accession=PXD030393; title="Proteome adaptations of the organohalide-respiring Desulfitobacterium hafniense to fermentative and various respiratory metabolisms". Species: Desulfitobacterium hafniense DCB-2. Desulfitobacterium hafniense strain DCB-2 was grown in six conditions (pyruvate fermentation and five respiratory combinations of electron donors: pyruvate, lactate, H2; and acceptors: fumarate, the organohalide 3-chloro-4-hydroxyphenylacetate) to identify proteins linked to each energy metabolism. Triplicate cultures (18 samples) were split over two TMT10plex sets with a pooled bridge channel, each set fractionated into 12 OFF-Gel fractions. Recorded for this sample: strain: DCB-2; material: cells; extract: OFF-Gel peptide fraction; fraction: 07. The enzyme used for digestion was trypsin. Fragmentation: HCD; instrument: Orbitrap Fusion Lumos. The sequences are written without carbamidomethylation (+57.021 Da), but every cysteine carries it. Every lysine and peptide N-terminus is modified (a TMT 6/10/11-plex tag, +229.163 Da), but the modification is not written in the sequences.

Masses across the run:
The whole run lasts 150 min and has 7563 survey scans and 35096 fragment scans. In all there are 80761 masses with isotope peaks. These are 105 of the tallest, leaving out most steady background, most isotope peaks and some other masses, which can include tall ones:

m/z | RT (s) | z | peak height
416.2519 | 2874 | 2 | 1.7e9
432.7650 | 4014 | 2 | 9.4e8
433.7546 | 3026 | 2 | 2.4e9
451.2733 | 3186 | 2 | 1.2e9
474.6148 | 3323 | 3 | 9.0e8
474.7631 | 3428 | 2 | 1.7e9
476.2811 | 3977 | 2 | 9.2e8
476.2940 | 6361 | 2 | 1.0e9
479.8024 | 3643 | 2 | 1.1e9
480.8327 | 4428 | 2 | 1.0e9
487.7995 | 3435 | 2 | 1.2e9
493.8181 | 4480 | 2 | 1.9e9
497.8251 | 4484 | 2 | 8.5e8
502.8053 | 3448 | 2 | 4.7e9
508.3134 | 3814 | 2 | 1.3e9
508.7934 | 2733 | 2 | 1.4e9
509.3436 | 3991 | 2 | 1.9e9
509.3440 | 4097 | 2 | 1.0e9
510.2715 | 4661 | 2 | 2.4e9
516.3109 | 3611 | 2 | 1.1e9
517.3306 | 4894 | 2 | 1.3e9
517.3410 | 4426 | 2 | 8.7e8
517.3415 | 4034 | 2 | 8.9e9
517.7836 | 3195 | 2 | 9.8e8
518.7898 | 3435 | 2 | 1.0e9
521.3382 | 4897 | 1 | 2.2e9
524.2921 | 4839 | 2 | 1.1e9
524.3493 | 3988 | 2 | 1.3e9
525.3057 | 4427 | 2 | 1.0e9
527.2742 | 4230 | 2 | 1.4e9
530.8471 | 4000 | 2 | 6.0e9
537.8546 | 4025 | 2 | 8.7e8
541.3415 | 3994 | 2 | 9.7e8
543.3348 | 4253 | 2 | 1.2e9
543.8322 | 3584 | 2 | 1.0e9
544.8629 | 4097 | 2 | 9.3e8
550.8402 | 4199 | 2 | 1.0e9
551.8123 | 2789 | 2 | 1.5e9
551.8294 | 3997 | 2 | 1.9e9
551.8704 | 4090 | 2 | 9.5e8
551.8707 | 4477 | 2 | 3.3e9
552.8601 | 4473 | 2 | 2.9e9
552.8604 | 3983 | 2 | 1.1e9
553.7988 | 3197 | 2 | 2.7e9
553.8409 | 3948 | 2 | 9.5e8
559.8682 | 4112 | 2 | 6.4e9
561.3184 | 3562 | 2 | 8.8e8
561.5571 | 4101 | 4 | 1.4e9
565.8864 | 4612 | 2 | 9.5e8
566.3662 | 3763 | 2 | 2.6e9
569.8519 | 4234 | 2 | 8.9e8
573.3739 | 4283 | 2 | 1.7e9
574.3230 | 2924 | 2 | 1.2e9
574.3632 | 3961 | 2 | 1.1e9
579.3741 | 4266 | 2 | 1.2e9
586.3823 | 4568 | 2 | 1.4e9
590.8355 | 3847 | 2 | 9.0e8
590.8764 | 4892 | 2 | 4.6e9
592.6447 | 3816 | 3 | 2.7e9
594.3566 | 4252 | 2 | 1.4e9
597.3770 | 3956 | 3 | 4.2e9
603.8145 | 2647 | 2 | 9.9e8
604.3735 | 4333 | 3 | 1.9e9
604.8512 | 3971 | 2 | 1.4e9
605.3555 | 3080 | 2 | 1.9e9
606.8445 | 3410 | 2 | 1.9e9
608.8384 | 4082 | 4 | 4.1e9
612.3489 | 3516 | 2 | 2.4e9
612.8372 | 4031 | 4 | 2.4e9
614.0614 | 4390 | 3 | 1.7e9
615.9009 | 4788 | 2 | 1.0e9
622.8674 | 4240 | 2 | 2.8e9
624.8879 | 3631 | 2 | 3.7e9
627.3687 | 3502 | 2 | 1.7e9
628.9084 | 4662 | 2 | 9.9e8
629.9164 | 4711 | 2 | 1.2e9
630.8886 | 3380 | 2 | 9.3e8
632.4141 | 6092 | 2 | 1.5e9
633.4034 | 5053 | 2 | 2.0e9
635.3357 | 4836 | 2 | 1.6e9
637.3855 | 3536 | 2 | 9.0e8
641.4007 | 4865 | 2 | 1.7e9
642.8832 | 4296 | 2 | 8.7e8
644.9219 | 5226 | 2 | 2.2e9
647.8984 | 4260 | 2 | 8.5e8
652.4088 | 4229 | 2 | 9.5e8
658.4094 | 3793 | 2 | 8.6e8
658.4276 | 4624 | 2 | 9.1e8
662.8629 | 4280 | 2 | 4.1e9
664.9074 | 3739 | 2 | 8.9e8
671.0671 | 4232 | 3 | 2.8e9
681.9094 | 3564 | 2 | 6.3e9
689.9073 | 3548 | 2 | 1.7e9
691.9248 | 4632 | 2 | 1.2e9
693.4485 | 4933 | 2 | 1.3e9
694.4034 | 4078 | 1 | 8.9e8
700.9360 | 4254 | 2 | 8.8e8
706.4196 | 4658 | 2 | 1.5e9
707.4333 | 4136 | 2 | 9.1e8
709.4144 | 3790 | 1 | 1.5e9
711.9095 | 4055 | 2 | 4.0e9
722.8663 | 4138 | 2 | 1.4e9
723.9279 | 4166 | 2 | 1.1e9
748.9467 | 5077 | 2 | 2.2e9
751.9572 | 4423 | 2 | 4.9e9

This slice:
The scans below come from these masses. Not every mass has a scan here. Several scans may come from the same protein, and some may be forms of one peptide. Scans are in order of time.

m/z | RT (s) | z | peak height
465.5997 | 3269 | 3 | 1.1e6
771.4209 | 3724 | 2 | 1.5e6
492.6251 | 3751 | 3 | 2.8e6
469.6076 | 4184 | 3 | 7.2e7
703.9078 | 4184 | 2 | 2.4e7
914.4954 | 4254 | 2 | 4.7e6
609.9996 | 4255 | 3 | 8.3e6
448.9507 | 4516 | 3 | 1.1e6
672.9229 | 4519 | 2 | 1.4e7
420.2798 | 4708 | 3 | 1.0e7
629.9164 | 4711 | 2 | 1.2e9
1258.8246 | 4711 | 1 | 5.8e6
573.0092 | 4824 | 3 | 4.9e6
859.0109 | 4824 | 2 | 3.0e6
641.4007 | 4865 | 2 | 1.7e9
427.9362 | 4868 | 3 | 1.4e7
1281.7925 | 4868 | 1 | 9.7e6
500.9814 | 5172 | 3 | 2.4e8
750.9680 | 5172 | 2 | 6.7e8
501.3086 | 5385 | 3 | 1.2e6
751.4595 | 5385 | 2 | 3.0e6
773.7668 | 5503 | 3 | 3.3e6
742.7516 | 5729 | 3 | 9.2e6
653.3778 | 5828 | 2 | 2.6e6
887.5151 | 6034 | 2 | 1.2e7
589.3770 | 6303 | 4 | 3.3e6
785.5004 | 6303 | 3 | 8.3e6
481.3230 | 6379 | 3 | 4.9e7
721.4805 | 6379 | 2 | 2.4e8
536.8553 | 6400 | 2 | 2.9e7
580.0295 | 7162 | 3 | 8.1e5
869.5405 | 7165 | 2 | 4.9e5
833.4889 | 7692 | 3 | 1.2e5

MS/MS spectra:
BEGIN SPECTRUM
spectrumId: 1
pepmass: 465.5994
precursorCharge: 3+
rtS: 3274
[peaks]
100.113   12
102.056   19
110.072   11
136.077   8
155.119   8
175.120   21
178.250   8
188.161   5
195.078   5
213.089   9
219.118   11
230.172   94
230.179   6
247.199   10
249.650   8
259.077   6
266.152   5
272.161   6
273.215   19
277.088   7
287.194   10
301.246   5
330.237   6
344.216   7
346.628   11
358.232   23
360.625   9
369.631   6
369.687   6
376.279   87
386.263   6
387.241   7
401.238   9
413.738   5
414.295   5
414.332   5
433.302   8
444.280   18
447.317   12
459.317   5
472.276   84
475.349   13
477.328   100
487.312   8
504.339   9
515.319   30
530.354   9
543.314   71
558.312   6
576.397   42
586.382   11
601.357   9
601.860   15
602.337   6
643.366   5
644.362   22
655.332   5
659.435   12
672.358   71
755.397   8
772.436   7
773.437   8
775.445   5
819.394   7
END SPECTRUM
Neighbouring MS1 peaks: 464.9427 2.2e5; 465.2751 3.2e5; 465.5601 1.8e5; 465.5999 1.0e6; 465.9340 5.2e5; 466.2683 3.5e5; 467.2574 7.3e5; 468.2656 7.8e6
What it could be:
- GANAEM(ox)VTK	very high, 99%
Source protein: Urocanate reductase (Dhaf_4309, B8FUP4)
Peaks accounted for: 376.28 y1 | 477.33 y2 | 576.40 y3 | 287.19 b1 | 358.23 b2 | 472.28 b3 | 543.31 b4 | 672.36 b5 | 819.39 b6 | 459.32 y2-H2O | 659.44 y4-CH4SO | 655.33 b5-NH3 | 755.40 b6-CH4SO | 330.24 a2 | 444.28 a3 | 515.32 a4 | 644.36 a5 | 259.08 int. EM(ox)-H2O | 277.09 int. EM(ox) | 102.06 immonium E | 230.17 cleaved tag

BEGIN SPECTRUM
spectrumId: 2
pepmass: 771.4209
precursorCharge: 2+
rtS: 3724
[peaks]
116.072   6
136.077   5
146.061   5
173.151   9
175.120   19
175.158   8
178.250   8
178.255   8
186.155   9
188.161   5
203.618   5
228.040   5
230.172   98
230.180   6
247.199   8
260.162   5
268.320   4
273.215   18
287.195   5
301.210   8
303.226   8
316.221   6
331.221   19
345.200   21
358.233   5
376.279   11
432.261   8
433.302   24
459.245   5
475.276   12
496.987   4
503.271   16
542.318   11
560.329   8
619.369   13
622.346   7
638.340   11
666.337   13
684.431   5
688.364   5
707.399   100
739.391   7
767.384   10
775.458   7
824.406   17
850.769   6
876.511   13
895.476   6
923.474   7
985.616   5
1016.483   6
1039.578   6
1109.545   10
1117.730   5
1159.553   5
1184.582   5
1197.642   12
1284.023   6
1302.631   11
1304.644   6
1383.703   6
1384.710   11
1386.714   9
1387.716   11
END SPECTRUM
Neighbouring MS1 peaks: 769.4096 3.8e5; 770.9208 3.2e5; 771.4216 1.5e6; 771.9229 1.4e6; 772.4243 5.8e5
What it could be:
- DGTYTGVGQ(deam)GK	very high, 98%
Source protein: Urocanate reductase (Dhaf_4309, B8FUP4)
Peaks accounted for: 376.28 y1 | 433.30 y2 | 619.37 y4 | 775.46 y6 | 876.51 y7 | 1039.58 y8 | 1197.64 y10 | 345.20 b1 | 503.27 b3 | 666.34 b4 | 767.38 b5 | 824.41 b6 | 923.47 b7 | 1109.55 b9 | 475.28 a3 | 638.34 a4 | 739.39 a5 | 895.48 a7 | 136.08 immonium Y | 230.17 cleaved tag

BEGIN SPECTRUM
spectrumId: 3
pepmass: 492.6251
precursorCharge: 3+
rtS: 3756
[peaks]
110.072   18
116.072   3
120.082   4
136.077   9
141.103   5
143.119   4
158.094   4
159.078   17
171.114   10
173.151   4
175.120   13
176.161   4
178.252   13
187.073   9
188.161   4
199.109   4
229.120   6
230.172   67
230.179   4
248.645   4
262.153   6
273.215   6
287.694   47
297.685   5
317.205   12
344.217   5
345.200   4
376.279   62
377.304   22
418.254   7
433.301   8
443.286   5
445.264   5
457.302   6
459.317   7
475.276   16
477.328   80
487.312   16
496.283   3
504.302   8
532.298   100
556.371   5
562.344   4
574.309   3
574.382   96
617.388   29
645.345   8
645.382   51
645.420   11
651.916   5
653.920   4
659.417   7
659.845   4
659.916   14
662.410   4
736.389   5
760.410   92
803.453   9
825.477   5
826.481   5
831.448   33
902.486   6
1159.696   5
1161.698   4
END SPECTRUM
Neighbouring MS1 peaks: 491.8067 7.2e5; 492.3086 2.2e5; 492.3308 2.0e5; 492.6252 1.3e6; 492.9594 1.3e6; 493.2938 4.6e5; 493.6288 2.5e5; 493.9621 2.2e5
What it could be:
- STGGLN(deam)AAPTK	very high, 99%
Source protein: Urocanate reductase (Dhaf_4309, B8FUP4)
Peaks accounted for: 376.28 y1 | 477.33 y2 | 574.38 y3 | 287.69 y3^2 | 645.42 y4 | 317.21 b1 | 418.25 b2 | 475.28 b3 | 532.30 b4 | 645.38 b5 | 760.41 b6 | 831.45 b7 | 902.49 b8 | 459.32 y2-H2O | 556.37 y3-H2O | 504.30 a4 | 617.39 a5 | 803.45 a7 | 143.12 int. GL-CO | 159.08 int. TG | 171.11 int. GL | 187.07 int. N(deam)A | 199.11 int. PT | 229.12 int. LN(deam) | 230.17 cleaved tag

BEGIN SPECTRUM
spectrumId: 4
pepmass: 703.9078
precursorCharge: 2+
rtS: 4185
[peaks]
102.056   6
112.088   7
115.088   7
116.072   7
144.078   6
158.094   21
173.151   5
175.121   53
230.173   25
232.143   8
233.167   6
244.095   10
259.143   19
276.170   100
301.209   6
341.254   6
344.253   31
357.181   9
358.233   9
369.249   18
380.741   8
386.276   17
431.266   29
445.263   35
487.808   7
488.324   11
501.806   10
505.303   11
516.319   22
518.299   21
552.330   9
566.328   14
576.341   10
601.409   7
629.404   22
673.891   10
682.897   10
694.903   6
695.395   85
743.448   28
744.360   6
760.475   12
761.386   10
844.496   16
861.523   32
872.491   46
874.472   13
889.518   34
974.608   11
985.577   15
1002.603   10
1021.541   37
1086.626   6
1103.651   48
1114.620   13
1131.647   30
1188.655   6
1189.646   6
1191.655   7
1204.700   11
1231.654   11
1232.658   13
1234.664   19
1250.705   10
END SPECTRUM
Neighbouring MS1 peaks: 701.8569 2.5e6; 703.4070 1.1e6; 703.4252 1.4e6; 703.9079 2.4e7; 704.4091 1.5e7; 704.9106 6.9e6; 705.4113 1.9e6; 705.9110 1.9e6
What it could be:
- RFINELETR	very high, 99%
Source protein: Urocanate reductase (Dhaf_4309, B8FUP4)
Peaks accounted for: 175.12 y1 | 276.17 y2 | 518.30 y4 | 761.39 y6 | 874.47 y7 | 1021.54 y8 | 386.28 b1 | 760.48 b4 | 380.74 b4^2 | 889.52 b5 | 445.26 b5^2 | 1002.60 b6 | 501.81 b6^2 | 1131.65 b7 | 566.33 b7^2 | 158.09 y1-NH3 | 259.14 y2-NH3 | 744.36 y6-NH3 | 516.32 b2-NH3 | 629.40 b3-NH3 | 743.45 b4-NH3 | 872.49 b5-NH3 | 985.58 b6-NH3 | 1114.62 b7-NH3 | 861.52 a5 | 974.61 a6 | 1103.65 a7 | 694.90 parent-H2O^2 | 695.40 parent-NH3^2 | 244.10 int. NE | 357.18 int. INE | 102.06 immonium E | 112.09 immonium R-NH3 | 230.17 cleaved tag

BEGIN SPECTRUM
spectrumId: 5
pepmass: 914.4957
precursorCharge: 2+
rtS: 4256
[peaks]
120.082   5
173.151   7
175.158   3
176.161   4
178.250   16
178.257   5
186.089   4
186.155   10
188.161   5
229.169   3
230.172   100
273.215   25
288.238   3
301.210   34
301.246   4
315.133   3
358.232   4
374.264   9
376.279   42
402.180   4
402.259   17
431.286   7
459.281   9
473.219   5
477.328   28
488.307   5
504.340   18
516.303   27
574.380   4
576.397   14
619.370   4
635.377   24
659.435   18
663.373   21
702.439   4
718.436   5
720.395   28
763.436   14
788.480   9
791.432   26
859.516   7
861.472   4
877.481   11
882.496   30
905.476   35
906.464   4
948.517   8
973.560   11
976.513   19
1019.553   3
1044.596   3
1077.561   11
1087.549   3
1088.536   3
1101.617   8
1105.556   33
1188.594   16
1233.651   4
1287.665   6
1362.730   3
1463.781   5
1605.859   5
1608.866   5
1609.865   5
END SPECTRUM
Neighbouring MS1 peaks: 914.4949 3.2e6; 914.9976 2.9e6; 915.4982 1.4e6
Against scan 1, this peptide measures about 433.20 Da heavier. Shared peaks include scan 1's y1, y2 and y3. Shifted by that mass: scan 1's b1 to 720.40 (b6 here), b2 to 791.43 (b7 here), b3 to 905.48 (b8 here), b4 to 976.51 (b9 here), b5 to 1105.56 (b10 here).
What it could be:
- ATGGFGANAEM(ox)VTK	very high, 99%
Source protein: Urocanate reductase (Dhaf_4309, B8FUP4)
Peaks accounted for: 376.28 y1 | 477.33 y2 | 576.40 y3 | 301.21 b1 | 402.26 b2 | 459.28 b3 | 516.30 b4 | 663.37 b5 | 720.40 b6 | 791.43 b7 | 905.48 b8 | 976.51 b9 | 1105.56 b10 | 659.44 y4-CH4SO | 788.48 y5-CH4SO | 859.52 y6-CH4SO | 973.56 y7-CH4SO | 1019.55 y7-H2O | 1044.60 y8-CH4SO | 1101.62 y9-CH4SO | 1362.73 y12-CH4SO | 1463.78 y13-CH4SO | 1087.55 b10-H2O | 1088.54 b10-NH3 | 1188.59 b11-CH4SO | 1287.67 b12-CH4SO | 273.22 a1 | 374.26 a2 | 431.29 a3 | 488.31 a4 | 635.38 a5 | 763.44 a7 | 877.48 a8 | 948.52 a9 | 1077.56 a10 | 882.50 parent-CH4SO^2 | 186.09 int. AN | 315.13 int. NAE | 120.08 immonium F | 230.17 cleaved tag

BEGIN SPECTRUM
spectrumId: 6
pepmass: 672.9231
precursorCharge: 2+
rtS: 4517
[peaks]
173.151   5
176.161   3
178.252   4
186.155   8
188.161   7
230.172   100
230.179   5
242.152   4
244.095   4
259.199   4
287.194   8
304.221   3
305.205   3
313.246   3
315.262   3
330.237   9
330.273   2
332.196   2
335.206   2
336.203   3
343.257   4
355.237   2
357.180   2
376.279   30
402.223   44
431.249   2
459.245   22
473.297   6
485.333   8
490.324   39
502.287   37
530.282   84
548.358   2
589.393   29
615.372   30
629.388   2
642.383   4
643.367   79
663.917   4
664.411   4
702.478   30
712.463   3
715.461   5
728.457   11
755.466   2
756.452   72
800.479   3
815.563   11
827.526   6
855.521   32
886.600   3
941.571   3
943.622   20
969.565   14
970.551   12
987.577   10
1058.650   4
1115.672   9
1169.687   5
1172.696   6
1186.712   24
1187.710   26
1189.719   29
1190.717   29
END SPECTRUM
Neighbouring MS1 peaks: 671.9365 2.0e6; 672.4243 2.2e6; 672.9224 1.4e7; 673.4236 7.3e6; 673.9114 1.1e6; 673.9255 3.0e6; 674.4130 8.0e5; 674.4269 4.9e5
What it could be:
- GN(deam)GAILVNK	very high, 99%
Source protein: Urocanate reductase (Dhaf_4309, B8FUP4)
Peaks accounted for: 376.28 y1 | 490.32 y2 | 589.39 y3 | 702.48 y4 | 815.56 y5 | 886.60 y6 | 943.62 y7 | 1058.65 y8 | 287.19 b1 | 402.22 b2 | 459.25 b3 | 530.28 b4 | 643.37 b5 | 756.45 b6 | 855.52 b7 | 969.57 b8 | 473.30 y2-NH3 | 259.20 a1 | 431.25 a3 | 502.29 a4 | 615.37 a5 | 728.46 a6 | 827.53 a7 | 941.57 a8 | 663.92 parent-H2O^2 | 664.41 parent-NH3^2 | 242.15 int. GAI | 244.10 int. N(deam)GA | 355.24 int. GAIL | 357.18 int. N(deam)GAI | 230.17 cleaved tag

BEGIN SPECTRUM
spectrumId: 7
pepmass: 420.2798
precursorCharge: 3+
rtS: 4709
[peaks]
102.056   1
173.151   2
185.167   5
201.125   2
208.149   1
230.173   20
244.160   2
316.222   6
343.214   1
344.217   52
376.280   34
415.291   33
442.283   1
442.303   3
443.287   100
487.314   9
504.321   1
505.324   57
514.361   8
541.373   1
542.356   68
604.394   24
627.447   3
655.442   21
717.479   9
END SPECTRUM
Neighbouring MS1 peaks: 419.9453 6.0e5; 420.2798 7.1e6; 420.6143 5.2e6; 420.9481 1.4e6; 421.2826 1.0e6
What it could be:
- NVVLVEK	very high, 99%
Source protein: Urocanate reductase (Dhaf_4309, B8FUP4)
Peaks accounted for: 376.28 y1 | 505.32 y2 | 604.39 y3 | 717.48 y4 | 344.22 b1 | 443.29 b2 | 542.36 b3 | 655.44 b4 | 487.31 y2-H2O | 244.16 y2-H2O^2 | 316.22 a1 | 415.29 a2 | 514.36 a3 | 627.45 a4 | 102.06 immonium E | 230.17 cleaved tag

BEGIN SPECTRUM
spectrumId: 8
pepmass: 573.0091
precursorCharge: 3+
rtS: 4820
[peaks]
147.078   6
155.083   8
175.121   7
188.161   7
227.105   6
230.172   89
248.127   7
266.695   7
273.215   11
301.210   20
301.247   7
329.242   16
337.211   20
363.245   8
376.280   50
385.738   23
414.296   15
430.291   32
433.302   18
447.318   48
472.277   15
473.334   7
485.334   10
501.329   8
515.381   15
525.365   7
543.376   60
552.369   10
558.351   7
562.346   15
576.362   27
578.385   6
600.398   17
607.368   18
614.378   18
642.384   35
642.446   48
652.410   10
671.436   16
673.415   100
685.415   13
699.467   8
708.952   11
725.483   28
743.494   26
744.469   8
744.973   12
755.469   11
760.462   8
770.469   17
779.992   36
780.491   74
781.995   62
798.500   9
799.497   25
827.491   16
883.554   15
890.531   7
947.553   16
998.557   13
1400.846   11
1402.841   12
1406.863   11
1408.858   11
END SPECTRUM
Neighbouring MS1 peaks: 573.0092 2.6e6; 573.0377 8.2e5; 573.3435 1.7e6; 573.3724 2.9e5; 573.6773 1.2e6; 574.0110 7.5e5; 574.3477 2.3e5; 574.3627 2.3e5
What it could be:
- VTIVTM(ox)GPPQ(deam)AK	very high, 99%
Source protein: Electron transfer flavoprotein small subunit (Dhaf_2776, B8FX81)
Peaks accounted for: 376.28 y1 | 447.32 y2 | 576.36 y3 | 673.42 y4 | 337.21 y4^2 | 770.47 y5 | 385.74 y5^2 | 827.49 y6 | 329.24 b1 | 430.29 b2 | 543.38 b3 | 642.45 b4 | 743.49 b5 | 890.53 b6 | 947.55 b7 | 558.35 y3-H2O | 525.37 b3-H2O | 725.48 b5-H2O | 883.55 b7-CH4SO | 301.25 a1 | 515.38 a3 | 155.08 int. GP | 227.11 int. PQ(deam) | 230.17 cleaved tag

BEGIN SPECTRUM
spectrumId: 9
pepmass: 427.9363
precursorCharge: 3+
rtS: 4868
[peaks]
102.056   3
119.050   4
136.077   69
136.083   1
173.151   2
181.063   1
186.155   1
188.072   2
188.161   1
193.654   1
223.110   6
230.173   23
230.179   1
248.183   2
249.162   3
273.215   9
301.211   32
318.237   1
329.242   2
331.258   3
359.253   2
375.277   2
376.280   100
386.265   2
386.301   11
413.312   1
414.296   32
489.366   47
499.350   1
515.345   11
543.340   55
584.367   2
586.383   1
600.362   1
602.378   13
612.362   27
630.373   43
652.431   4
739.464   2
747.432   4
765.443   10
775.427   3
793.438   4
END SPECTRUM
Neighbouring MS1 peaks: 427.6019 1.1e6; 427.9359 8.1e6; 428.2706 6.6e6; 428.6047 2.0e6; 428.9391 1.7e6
What it could be:
- AIESYIK	very high, 99%
Source protein: Urocanate reductase (Dhaf_4309, B8FUP4)
Peaks accounted for: 376.28 y1 | 489.37 y2 | 652.43 y3 | 739.46 y4 | 301.21 b1 | 414.30 b2 | 543.34 b3 | 630.37 b4 | 793.44 b5 | 359.25 y1-NH3 | 612.36 b4-H2O | 775.43 b5-H2O | 273.22 a1 | 386.30 a2 | 515.35 a3 | 602.38 a4 | 765.44 a5 | 102.06 immonium E | 136.08 immonium Y | 230.17 cleaved tag

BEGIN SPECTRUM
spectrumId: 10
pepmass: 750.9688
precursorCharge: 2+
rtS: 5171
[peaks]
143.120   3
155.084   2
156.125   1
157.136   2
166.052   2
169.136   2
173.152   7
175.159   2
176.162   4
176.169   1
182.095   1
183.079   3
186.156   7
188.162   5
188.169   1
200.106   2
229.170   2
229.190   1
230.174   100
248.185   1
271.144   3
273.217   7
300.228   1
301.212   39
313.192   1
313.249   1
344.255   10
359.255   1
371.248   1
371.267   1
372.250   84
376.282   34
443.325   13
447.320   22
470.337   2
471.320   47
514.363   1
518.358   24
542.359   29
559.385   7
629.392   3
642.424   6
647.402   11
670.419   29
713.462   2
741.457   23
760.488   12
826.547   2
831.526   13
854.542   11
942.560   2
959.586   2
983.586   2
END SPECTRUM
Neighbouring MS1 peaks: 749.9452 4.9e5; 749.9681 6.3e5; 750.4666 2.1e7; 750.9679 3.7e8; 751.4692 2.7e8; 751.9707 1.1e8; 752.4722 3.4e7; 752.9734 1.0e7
What it could be:
- AAVAQALEAAK	very high, 99%
Source protein: Urocanate reductase (Dhaf_4309, B8FUP4)
Peaks accounted for: 376.28 y1 | 447.32 y2 | 518.36 y3 | 647.40 y4 | 760.49 y5 | 831.53 y6 | 959.59 y7 | 301.21 b1 | 372.25 b2 | 471.32 b3 | 542.36 b4 | 670.42 b5 | 741.46 b6 | 854.54 b7 | 983.59 b8 | 359.26 y1-NH3 | 629.39 y4-H2O | 942.56 y7-NH3 | 273.22 a1 | 344.26 a2 | 443.33 a3 | 514.36 a4 | 642.42 a5 | 713.46 a6 | 826.55 a7 | 200.11 int. AQ | 271.14 int. AQA | 313.19 int. QAL | 230.17 cleaved tag

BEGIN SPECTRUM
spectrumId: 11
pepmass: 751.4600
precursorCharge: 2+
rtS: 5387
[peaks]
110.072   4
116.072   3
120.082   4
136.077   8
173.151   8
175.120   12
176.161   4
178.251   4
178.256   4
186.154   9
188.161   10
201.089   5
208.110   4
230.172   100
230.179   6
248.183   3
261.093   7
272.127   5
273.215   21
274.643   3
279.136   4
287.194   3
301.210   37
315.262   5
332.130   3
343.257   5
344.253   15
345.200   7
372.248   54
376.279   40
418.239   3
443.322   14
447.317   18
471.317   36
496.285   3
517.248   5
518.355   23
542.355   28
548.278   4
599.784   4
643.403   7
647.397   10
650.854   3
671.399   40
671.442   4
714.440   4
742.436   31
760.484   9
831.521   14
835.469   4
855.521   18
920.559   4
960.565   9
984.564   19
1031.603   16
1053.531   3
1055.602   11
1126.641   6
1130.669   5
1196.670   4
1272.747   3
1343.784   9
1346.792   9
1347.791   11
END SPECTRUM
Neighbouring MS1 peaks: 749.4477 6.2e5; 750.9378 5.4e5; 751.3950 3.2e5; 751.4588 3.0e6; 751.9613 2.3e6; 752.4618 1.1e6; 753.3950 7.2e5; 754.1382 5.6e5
Relative to scan 10, the neutral mass is about 0.98 Da heavier. The peaks in common include scan 10's b3, b4, y1, y2, y3, y4, y5 and y6. Shifted by that mass: scan 10's b5 to 671.40, b6 to 742.44, b7 to 855.52, b8 to 984.56, y7 to 960.57.
What it could be:
- AAVAQ(deam)ALEAAK	very high, 99%
Source protein: Urocanate reductase (Dhaf_4309, B8FUP4)
Peaks accounted for: 376.28 y1 | 447.32 y2 | 518.36 y3 | 647.40 y4 | 760.48 y5 | 831.52 y6 | 960.57 y7 | 1031.60 y8 | 1130.67 y9 | 301.21 b1 | 372.25 b2 | 471.32 b3 | 542.36 b4 | 671.40 b5 | 742.44 b6 | 855.52 b7 | 984.56 b8 | 1055.60 b9 | 1126.64 b10 | 273.22 a1 | 344.25 a2 | 443.32 a3 | 643.40 a5 | 714.44 a6 | 201.09 int. AQ(deam) | 272.13 int. AQ(deam)A | 230.17 cleaved tag

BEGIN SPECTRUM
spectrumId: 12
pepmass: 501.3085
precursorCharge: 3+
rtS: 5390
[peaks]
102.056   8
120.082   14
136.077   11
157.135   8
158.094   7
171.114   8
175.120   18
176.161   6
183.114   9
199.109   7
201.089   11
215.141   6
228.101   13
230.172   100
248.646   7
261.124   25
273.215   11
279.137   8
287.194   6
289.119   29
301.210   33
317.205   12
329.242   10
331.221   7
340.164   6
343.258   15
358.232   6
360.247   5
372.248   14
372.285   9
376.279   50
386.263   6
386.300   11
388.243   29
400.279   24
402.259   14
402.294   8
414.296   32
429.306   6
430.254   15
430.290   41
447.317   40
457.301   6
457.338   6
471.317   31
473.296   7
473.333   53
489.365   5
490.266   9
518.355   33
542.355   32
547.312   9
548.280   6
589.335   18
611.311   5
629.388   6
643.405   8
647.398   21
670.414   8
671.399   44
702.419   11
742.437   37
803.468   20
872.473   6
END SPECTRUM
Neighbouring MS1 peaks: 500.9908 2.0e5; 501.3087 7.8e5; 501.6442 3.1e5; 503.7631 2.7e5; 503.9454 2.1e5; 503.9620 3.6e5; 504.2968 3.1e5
The same neutral mass as scan 11, at another charge and at about the same time. The peaks in common include that scan's b3, b4, b5, b6, y1, y2, y3 and y4.
What it could be:
- AAVAQ(deam)ALEAAK	very high, 99%
Source protein: Urocanate reductase (Dhaf_4309, B8FUP4)
Peaks accounted for: 376.28 y1 | 447.32 y2 | 518.36 y3 | 647.40 y4 | 301.21 b1 | 372.25 b2 | 471.32 b3 | 542.36 b4 | 671.40 b5 | 742.44 b6 | 429.31 y2-H2O | 430.29 y2-NH3 | 629.39 y4-H2O | 273.22 a1 | 643.41 a5 | 102.06 immonium E | 230.17 cleaved tag

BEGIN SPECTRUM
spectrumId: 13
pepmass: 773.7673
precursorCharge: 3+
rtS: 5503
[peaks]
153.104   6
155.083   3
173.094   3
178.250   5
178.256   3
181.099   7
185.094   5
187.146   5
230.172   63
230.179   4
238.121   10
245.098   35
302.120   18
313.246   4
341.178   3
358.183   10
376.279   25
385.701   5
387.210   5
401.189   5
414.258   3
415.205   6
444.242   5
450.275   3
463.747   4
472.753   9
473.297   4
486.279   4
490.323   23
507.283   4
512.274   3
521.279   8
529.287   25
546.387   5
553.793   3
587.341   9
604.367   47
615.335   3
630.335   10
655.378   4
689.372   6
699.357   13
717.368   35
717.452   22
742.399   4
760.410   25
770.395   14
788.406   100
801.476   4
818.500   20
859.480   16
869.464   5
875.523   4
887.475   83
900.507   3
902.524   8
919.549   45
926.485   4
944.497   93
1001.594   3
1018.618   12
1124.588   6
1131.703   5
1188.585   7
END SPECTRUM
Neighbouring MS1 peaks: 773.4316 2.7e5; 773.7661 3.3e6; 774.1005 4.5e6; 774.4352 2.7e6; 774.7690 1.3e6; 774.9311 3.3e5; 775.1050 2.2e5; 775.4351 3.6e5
What it could be:
- PSDTSAVGPM(ox)LVTTLNNK	very high, 98%
Source protein: Urocanate reductase (Dhaf_4309, B8FUP4)
Peaks accounted for: 376.28 y1 | 490.32 y2 | 604.37 y3 | 717.45 y4 | 818.50 y5 | 919.55 y6 | 1018.62 y7 | 1131.70 y8 | 414.26 b2 | 529.29 b3 | 630.34 b4 | 717.37 b5 | 788.41 b6 | 887.48 b7 | 944.50 b8 | 1188.59 b10 | 473.30 y2-NH3 | 587.34 y3-NH3 | 801.48 y5-NH3 | 902.52 y6-NH3 | 1001.59 y7-NH3 | 699.36 b5-H2O | 770.40 b6-H2O | 869.46 b7-H2O | 926.49 b8-H2O | 1124.59 b10-CH4SO | 689.37 a5 | 760.41 a6 | 859.48 a7 | 155.08 int. GP | 245.10 int. PM(ox) | 302.12 int. GPM(ox) | 358.18 int. PM(ox)L | 401.19 int. VGPM(ox) | 415.21 int. GPM(ox)L | 230.17 cleaved tag

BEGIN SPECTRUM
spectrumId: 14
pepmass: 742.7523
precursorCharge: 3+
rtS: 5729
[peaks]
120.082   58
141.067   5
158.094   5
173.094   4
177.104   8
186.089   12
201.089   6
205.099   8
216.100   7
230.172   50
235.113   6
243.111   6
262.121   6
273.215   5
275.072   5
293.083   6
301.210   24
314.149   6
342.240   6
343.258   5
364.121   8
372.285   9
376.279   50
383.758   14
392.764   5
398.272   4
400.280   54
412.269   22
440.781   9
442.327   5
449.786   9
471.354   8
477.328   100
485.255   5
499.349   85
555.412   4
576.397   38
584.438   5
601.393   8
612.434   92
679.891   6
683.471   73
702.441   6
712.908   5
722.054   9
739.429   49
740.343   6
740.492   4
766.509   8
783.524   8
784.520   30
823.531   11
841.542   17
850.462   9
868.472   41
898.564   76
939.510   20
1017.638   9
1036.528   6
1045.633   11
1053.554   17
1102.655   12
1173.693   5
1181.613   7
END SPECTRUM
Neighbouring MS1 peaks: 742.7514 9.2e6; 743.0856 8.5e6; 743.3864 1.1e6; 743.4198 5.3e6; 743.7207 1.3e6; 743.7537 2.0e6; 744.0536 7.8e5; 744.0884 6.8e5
Against scan 5, this peptide measures about 398.26 Da heavier. The peaks in common include scan 5's b1, y1, y2 and y3.
What it could be:
- AVVLATGGFGANAEM(diox)VTK	high, 90%
Source protein: Urocanate reductase (Dhaf_4309, B8FUP4)
Peaks accounted for: 376.28 y1 | 477.33 y2 | 576.40 y3 | 739.43 y4 | 868.47 y5 | 939.51 y6 | 1053.55 y7 | 1181.61 y9 | 301.21 b1 | 400.28 b2 | 499.35 b3 | 612.43 b4 | 683.47 b5 | 784.52 b6 | 841.54 b7 | 898.56 b8 | 1045.63 b9 | 1102.66 b10 | 1173.69 b11 | 850.46 y5-H2O | 1036.53 y7-NH3 | 766.51 b6-H2O | 823.53 b7-H2O | 273.22 a1 | 372.29 a2 | 471.35 a3 | 584.44 a4 | 1017.64 a9 | 158.09 int. AN-CO | 173.09 int. AT | 177.10 int. GF-CO | 186.09 int. AN | 201.09 int. AE | 205.10 int. GF | 216.10 int. TGG | 243.11 int. GAN | 262.12 int. GGF | 275.07 int. EM(diox)-H2O | 293.08 int. EM(diox) | 314.15 int. GANA | 364.12 int. AEM(diox) | 120.08 immonium F | 230.17 cleaved tag

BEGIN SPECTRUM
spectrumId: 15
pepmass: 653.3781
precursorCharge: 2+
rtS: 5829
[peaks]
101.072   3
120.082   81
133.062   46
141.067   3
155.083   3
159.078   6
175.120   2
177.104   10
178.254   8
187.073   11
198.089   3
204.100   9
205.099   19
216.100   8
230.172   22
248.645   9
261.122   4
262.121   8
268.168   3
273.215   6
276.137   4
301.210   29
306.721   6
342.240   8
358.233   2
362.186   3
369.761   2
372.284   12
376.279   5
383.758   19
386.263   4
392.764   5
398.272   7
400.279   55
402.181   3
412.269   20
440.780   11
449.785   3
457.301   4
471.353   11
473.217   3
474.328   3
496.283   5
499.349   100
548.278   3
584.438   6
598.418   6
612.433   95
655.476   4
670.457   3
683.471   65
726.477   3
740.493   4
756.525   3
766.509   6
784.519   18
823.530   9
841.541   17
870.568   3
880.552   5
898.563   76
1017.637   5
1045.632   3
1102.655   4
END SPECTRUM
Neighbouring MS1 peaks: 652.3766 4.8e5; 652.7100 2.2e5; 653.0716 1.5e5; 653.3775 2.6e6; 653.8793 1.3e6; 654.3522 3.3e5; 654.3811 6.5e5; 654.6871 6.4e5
Compared with scan 14, the neutral mass is about 920.49 Da lighter. Shared peaks include scan 14's b3, b4, b5, b6, b7, b8, b9 and b10. Moved by the same mass: scan 14's y7 to 133.06 (y1 here), y9 to 261.12 (y3 here).
What it could be:
- AVVLATGGFGAN	very high, 99%
Source protein: Urocanate reductase (Dhaf_4309, B8FUP4)
Peaks accounted for: 133.06 y1 | 204.10 y2 | 261.12 y3 | 301.21 b1 | 400.28 b2 | 499.35 b3 | 612.43 b4 | 683.47 b5 | 784.52 b6 | 841.54 b7 | 898.56 b8 | 1045.63 b9 | 1102.66 b10 | 187.07 y2-NH3 | 766.51 b6-H2O | 823.53 b7-H2O | 880.55 b8-H2O | 273.22 a1 | 372.28 a2 | 471.35 a3 | 584.44 a4 | 655.48 a5 | 756.53 a6 | 870.57 a8 | 1017.64 a9 | 141.07 int. TG-H2O | 159.08 int. TG | 177.10 int. GF-CO | 198.09 int. TGG-H2O | 205.10 int. GF | 216.10 int. TGG | 262.12 int. GGF | 276.14 int. FGA | 120.08 immonium F | 230.17 cleaved tag

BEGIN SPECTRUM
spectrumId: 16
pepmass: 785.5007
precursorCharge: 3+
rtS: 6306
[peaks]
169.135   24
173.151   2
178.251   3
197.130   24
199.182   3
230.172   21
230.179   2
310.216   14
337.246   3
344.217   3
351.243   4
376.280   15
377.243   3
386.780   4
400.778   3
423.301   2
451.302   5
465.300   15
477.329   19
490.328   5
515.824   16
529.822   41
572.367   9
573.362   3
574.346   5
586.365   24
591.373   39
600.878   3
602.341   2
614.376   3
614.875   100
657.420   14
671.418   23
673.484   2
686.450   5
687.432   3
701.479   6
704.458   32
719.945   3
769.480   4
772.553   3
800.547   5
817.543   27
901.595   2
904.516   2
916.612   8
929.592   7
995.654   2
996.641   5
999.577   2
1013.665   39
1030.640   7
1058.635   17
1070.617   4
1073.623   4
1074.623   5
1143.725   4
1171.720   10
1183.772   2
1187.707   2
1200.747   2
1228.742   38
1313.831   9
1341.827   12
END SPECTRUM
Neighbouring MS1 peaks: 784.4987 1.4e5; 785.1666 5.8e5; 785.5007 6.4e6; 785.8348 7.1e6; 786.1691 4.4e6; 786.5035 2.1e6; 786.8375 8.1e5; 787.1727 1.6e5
What it could be:
- NKVEELGIPVLLNTK	very high, 99%
Source protein: Urocanate reductase (Dhaf_4309, B8FUP4)
Peaks accounted for: 376.28 y1 | 477.33 y2 | 591.37 y3 | 704.46 y4 | 817.54 y5 | 916.61 y6 | 1013.67 y7 | 1183.77 y9 | 344.22 b1 | 701.48 b2 | 351.24 b2^2 | 800.55 b3 | 400.78 b3^2 | 929.59 b4 | 465.30 b4^2 | 1058.64 b5 | 529.82 b5^2 | 1171.72 b6 | 586.37 b6^2 | 1228.74 b7 | 614.88 b7^2 | 1341.83 b8 | 671.42 b8^2 | 719.95 b9^2 | 769.48 b10^2 | 573.36 y3-H2O | 574.35 y3-NH3 | 686.45 y4-H2O | 687.43 y4-NH3 | 995.65 y7-H2O | 996.64 y7-NH3 | 673.48 a2 | 772.55 a3 | 901.60 a4 | 1030.64 a5 | 1143.73 a6 | 1200.75 a7 | 1313.83 a8 | 169.14 int. PV-CO | 197.13 int. PV | 310.22 int. IPV | 423.30 int. IPVL | 230.17 cleaved tag

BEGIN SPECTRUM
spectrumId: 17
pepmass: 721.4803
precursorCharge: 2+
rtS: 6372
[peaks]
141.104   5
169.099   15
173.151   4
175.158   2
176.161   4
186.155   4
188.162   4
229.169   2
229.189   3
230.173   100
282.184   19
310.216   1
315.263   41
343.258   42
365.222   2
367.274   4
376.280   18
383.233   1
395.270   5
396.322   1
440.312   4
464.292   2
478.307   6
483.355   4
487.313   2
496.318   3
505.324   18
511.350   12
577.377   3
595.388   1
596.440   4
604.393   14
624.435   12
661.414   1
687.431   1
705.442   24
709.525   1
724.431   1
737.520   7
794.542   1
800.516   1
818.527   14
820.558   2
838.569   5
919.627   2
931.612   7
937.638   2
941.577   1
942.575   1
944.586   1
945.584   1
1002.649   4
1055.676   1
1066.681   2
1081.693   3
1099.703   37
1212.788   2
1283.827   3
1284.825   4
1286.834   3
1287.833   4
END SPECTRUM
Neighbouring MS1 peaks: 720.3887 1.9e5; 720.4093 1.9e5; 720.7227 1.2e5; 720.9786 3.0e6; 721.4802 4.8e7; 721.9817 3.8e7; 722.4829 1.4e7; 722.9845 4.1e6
What it could be:
- LPALLTVEK	very high, 99%
Source protein: Electron transfer flavoprotein small subunit (Dhaf_2776, B8FX81)
Peaks accounted for: 376.28 y1 | 505.32 y2 | 604.39 y3 | 705.44 y4 | 818.53 y5 | 931.61 y6 | 1002.65 y7 | 1099.70 y8 | 343.26 b1 | 440.31 b2 | 511.35 b3 | 624.44 b4 | 737.52 b5 | 838.57 b6 | 937.64 b7 | 1066.68 b8 | 487.31 y2-H2O | 687.43 y4-H2O | 800.52 y5-H2O | 1081.69 y8-H2O | 820.56 b6-H2O | 919.63 b7-H2O | 315.26 a1 | 483.36 a3 | 596.44 a4 | 709.53 a5 | 141.10 int. PA-CO | 169.10 int. PA | 282.18 int. PAL | 395.27 int. PALL | 496.32 int. PALLT | 595.39 int. PALLTV | 230.17 cleaved tag

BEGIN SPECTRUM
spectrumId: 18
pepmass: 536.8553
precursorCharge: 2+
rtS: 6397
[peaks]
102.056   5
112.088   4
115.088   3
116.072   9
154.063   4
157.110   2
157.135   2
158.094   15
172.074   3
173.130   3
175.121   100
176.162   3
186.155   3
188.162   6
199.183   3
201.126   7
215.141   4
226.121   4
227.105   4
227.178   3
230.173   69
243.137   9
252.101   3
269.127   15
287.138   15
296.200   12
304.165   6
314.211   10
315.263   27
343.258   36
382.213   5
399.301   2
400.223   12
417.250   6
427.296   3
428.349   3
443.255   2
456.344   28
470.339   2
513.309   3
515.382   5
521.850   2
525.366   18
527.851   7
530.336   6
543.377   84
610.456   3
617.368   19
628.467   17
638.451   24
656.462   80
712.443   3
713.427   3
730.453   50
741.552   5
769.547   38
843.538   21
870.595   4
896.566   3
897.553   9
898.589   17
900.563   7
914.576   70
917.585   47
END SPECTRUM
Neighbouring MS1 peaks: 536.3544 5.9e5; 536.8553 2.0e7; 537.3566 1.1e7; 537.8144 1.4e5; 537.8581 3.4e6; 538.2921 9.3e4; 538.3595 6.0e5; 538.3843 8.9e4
What it could be:
- ILSLLER	very high, 99%
Source protein: D-alanyl carrier protein (dltC, B8FZF2)
Peaks accounted for: 175.12 y1 | 304.17 y2 | 417.25 y3 | 530.34 y4 | 617.37 y5 | 730.45 y6 | 343.26 b1 | 456.34 b2 | 543.38 b3 | 656.46 b4 | 769.55 b5 | 898.59 b6 | 157.11 y1-H2O | 158.09 y1-NH3 | 287.14 y2-NH3 | 400.22 y3-NH3 | 513.31 y4-NH3 | 712.44 y6-H2O | 713.43 y6-NH3 | 525.37 b3-H2O | 638.45 b4-H2O | 315.26 a1 | 428.35 a2 | 515.38 a3 | 628.47 a4 | 741.55 a5 | 870.60 a6 | 527.85 parent-H2O^2 | 173.13 int. LS-CO | 199.18 int. LL-CO | 201.13 int. LS | 215.14 int. LE-CO | 227.18 int. LL | 243.14 int. LE | 296.20 int. LSL-H2O | 314.21 int. LSL | 427.30 int. LSLL | 443.26 int. SLLE | 102.06 immonium E | 112.09 immonium R-NH3 | 230.17 cleaved tag

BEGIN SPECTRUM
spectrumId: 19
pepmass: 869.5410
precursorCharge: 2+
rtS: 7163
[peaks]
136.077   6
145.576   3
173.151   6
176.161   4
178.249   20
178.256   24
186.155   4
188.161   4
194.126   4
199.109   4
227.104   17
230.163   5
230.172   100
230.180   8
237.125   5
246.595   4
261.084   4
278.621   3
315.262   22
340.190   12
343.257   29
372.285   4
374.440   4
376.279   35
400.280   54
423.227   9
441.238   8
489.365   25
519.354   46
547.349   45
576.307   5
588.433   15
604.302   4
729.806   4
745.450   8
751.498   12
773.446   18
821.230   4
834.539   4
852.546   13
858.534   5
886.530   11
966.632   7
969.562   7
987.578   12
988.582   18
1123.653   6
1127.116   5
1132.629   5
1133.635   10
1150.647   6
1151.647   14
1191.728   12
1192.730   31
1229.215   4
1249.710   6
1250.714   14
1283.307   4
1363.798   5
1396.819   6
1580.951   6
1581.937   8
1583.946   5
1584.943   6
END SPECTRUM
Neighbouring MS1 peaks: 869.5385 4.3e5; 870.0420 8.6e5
What it could be:
- LGFPQ(deam)LTYVIK	high, 95%
Source protein: Electron transfer flavoprotein small subunit (Dhaf_2776, B8FX81)
Peaks accounted for: 376.28 y1 | 489.37 y2 | 588.43 y3 | 751.50 y4 | 852.55 y5 | 1191.73 y8 | 343.26 b1 | 400.28 b2 | 547.35 b3 | 773.45 b5 | 886.53 b6 | 987.58 b7 | 1150.65 b8 | 1249.71 b9 | 834.54 y5-H2O | 969.56 b7-H2O | 1132.63 b8-H2O | 315.26 a1 | 372.29 a2 | 519.35 a3 | 745.45 a5 | 858.53 a6 | 199.11 int. PQ(deam)-CO | 227.10 int. PQ(deam) | 340.19 int. PQ(deam)L | 441.24 int. PQ(deam)LT | 604.30 int. PQ(deam)LTY | 136.08 immonium Y | 230.17 cleaved tag

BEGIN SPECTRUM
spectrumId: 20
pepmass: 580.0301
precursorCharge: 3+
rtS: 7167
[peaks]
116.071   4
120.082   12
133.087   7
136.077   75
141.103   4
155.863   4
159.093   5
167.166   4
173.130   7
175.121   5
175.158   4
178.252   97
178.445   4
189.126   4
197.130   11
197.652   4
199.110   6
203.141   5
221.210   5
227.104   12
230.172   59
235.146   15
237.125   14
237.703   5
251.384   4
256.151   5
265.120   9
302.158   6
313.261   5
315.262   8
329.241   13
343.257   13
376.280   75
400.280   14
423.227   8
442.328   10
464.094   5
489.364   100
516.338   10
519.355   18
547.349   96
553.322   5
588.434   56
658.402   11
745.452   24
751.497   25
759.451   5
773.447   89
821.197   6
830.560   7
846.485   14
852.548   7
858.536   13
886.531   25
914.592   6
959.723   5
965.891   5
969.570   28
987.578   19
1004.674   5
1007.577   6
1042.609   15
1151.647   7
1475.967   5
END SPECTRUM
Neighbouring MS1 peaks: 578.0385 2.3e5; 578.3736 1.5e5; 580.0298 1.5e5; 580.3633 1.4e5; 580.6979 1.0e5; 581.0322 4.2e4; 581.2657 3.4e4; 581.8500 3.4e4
The same neutral mass as scan 19, in a different charge state and at about the same time. The peaks in common include scan 19's b5, b6, b7, y1, y2, y3, y4 and y5.
What it could be:
- LGFPQ(deam)LTYVIK	very high, 98%
Source protein: Electron transfer flavoprotein small subunit (Dhaf_2776, B8FX81)
Peaks accounted for: 376.28 y1 | 489.36 y2 | 588.43 y3 | 751.50 y4 | 852.55 y5 | 343.26 b1 | 400.28 b2 | 547.35 b3 | 773.45 b5 | 886.53 b6 | 987.58 b7 | 969.57 b7-H2O | 315.26 a1 | 519.36 a3 | 745.45 a5 | 858.54 a6 | 199.11 int. PQ(deam)-CO | 227.10 int. PQ(deam) | 237.13 int. TY-CO | 265.12 int. TY | 120.08 immonium F | 136.08 immonium Y | 230.17 cleaved tag

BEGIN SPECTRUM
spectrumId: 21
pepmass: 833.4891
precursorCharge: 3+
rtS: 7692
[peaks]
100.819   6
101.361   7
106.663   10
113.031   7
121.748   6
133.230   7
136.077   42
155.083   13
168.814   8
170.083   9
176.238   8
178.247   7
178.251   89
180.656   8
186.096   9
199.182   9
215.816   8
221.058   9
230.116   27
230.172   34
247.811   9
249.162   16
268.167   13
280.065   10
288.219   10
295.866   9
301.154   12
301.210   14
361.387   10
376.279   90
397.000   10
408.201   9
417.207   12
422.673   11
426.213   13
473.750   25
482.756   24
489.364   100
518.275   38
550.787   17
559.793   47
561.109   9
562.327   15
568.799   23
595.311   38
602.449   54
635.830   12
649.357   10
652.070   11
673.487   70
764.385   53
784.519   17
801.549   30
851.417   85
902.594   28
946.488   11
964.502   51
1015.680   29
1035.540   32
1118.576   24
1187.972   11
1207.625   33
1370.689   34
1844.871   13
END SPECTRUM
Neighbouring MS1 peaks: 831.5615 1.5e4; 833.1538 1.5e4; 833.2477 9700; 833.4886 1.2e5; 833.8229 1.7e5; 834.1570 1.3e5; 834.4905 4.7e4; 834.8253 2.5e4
What it could be:
- AFGGSDSLATAYIITQAILK	very high, 99%
Source protein: Electron transfer flavoprotein small subunit (Dhaf_2776, B8FX81)
Peaks accounted for: 376.28 y1 | 489.36 y2 | 602.45 y3 | 673.49 y4 | 801.55 y5 | 902.59 y6 | 1015.68 y7 | 301.21 b1 | 562.33 b4 | 649.36 b5 | 764.39 b6 | 851.42 b7 | 964.50 b8 | 1035.54 b9 | 1207.63 b11 | 1370.69 b12 | 784.52 y5-NH3 | 946.49 b8-H2O | 1118.58 b10-H2O | 230.12 int. TQ | 301.15 int. TQA | 136.08 immonium Y | 230.17 cleaved tag

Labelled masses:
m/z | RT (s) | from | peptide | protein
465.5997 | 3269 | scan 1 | GANAEM(ox)VTK | Urocanate reductase (B8FUP4)
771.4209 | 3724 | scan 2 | DGTYTGVGQ(deam)GK | Urocanate reductase (B8FUP4)
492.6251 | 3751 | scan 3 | STGGLN(deam)AAPTK | Urocanate reductase (B8FUP4)
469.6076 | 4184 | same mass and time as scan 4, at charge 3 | RFINELETR | Urocanate reductase (B8FUP4)
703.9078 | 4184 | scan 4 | RFINELETR | Urocanate reductase (B8FUP4)
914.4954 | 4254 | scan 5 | ATGGFGANAEM(ox)VTK | Urocanate reductase (B8FUP4)
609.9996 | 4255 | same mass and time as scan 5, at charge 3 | ATGGFGANAEM(ox)VTK | Urocanate reductase (B8FUP4)
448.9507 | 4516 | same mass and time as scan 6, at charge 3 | GN(deam)GAILVNK | Urocanate reductase (B8FUP4)
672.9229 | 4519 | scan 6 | GN(deam)GAILVNK | Urocanate reductase (B8FUP4)
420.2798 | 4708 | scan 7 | NVVLVEK | Urocanate reductase (B8FUP4)
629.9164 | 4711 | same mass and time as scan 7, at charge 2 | NVVLVEK | Urocanate reductase (B8FUP4)
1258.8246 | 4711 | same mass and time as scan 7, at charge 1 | NVVLVEK | Urocanate reductase (B8FUP4)
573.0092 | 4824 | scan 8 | VTIVTM(ox)GPPQ(deam)AK | Electron transfer flavoprotein small subunit (B8FX81)
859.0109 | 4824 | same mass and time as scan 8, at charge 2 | VTIVTM(ox)GPPQ(deam)AK | Electron transfer flavoprotein small subunit (B8FX81)
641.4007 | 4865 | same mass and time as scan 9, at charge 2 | AIESYIK | Urocanate reductase (B8FUP4)
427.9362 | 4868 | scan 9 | AIESYIK | Urocanate reductase (B8FUP4)
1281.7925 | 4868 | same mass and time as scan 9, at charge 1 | AIESYIK | Urocanate reductase (B8FUP4)
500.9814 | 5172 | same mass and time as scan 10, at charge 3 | AAVAQALEAAK | Urocanate reductase (B8FUP4)
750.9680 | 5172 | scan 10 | AAVAQALEAAK | Urocanate reductase (B8FUP4)
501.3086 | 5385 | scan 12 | AAVAQ(deam)ALEAAK | Urocanate reductase (B8FUP4)
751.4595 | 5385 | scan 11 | AAVAQ(deam)ALEAAK | Urocanate reductase (B8FUP4)
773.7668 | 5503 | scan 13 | PSDTSAVGPM(ox)LVTTLNNK | Urocanate reductase (B8FUP4)
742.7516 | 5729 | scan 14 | AVVLATGGFGANAEM(diox)VTK | Urocanate reductase (B8FUP4)
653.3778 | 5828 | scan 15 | AVVLATGGFGAN | Urocanate reductase (B8FUP4)
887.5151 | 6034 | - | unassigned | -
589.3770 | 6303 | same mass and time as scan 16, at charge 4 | NKVEELGIPVLLNTK | Urocanate reductase (B8FUP4)
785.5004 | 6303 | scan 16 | NKVEELGIPVLLNTK | Urocanate reductase (B8FUP4)
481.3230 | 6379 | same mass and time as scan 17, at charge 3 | LPALLTVEK | Electron transfer flavoprotein small subunit (B8FX81)
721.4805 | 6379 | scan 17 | LPALLTVEK | Electron transfer flavoprotein small subunit (B8FX81)
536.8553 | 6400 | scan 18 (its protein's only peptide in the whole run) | ILSLLER | dltC (rests on one peptide)
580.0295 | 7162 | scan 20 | LGFPQ(deam)LTYVIK | Electron transfer flavoprotein small subunit (B8FX81)
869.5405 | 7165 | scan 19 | LGFPQ(deam)LTYVIK | Electron transfer flavoprotein small subunit (B8FX81)
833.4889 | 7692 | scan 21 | AFGGSDSLATAYIITQAILK | Electron transfer flavoprotein small subunit (B8FX81)

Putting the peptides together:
- Scans 1, 2, 3, 4, 5, 6, 7, 9, 10, 11, 12, 13, 14, 15 and 16: 13 peptides of Urocanate reductase (Dhaf_4309, B8FUP4). These scans cover residues 68-74, 85-95, 164-194, 224-241, 298-306, 310-318, 347-353, 514-524 and 588-598 of its 598 residues.
- Scans 8, 17, 19, 20 and 21: 4 peptides of Electron transfer flavoprotein small subunit (Dhaf_2776, B8FX81). These scans cover residues 56-67, 88-107, 139-149 and 175-183 of its 277 residues.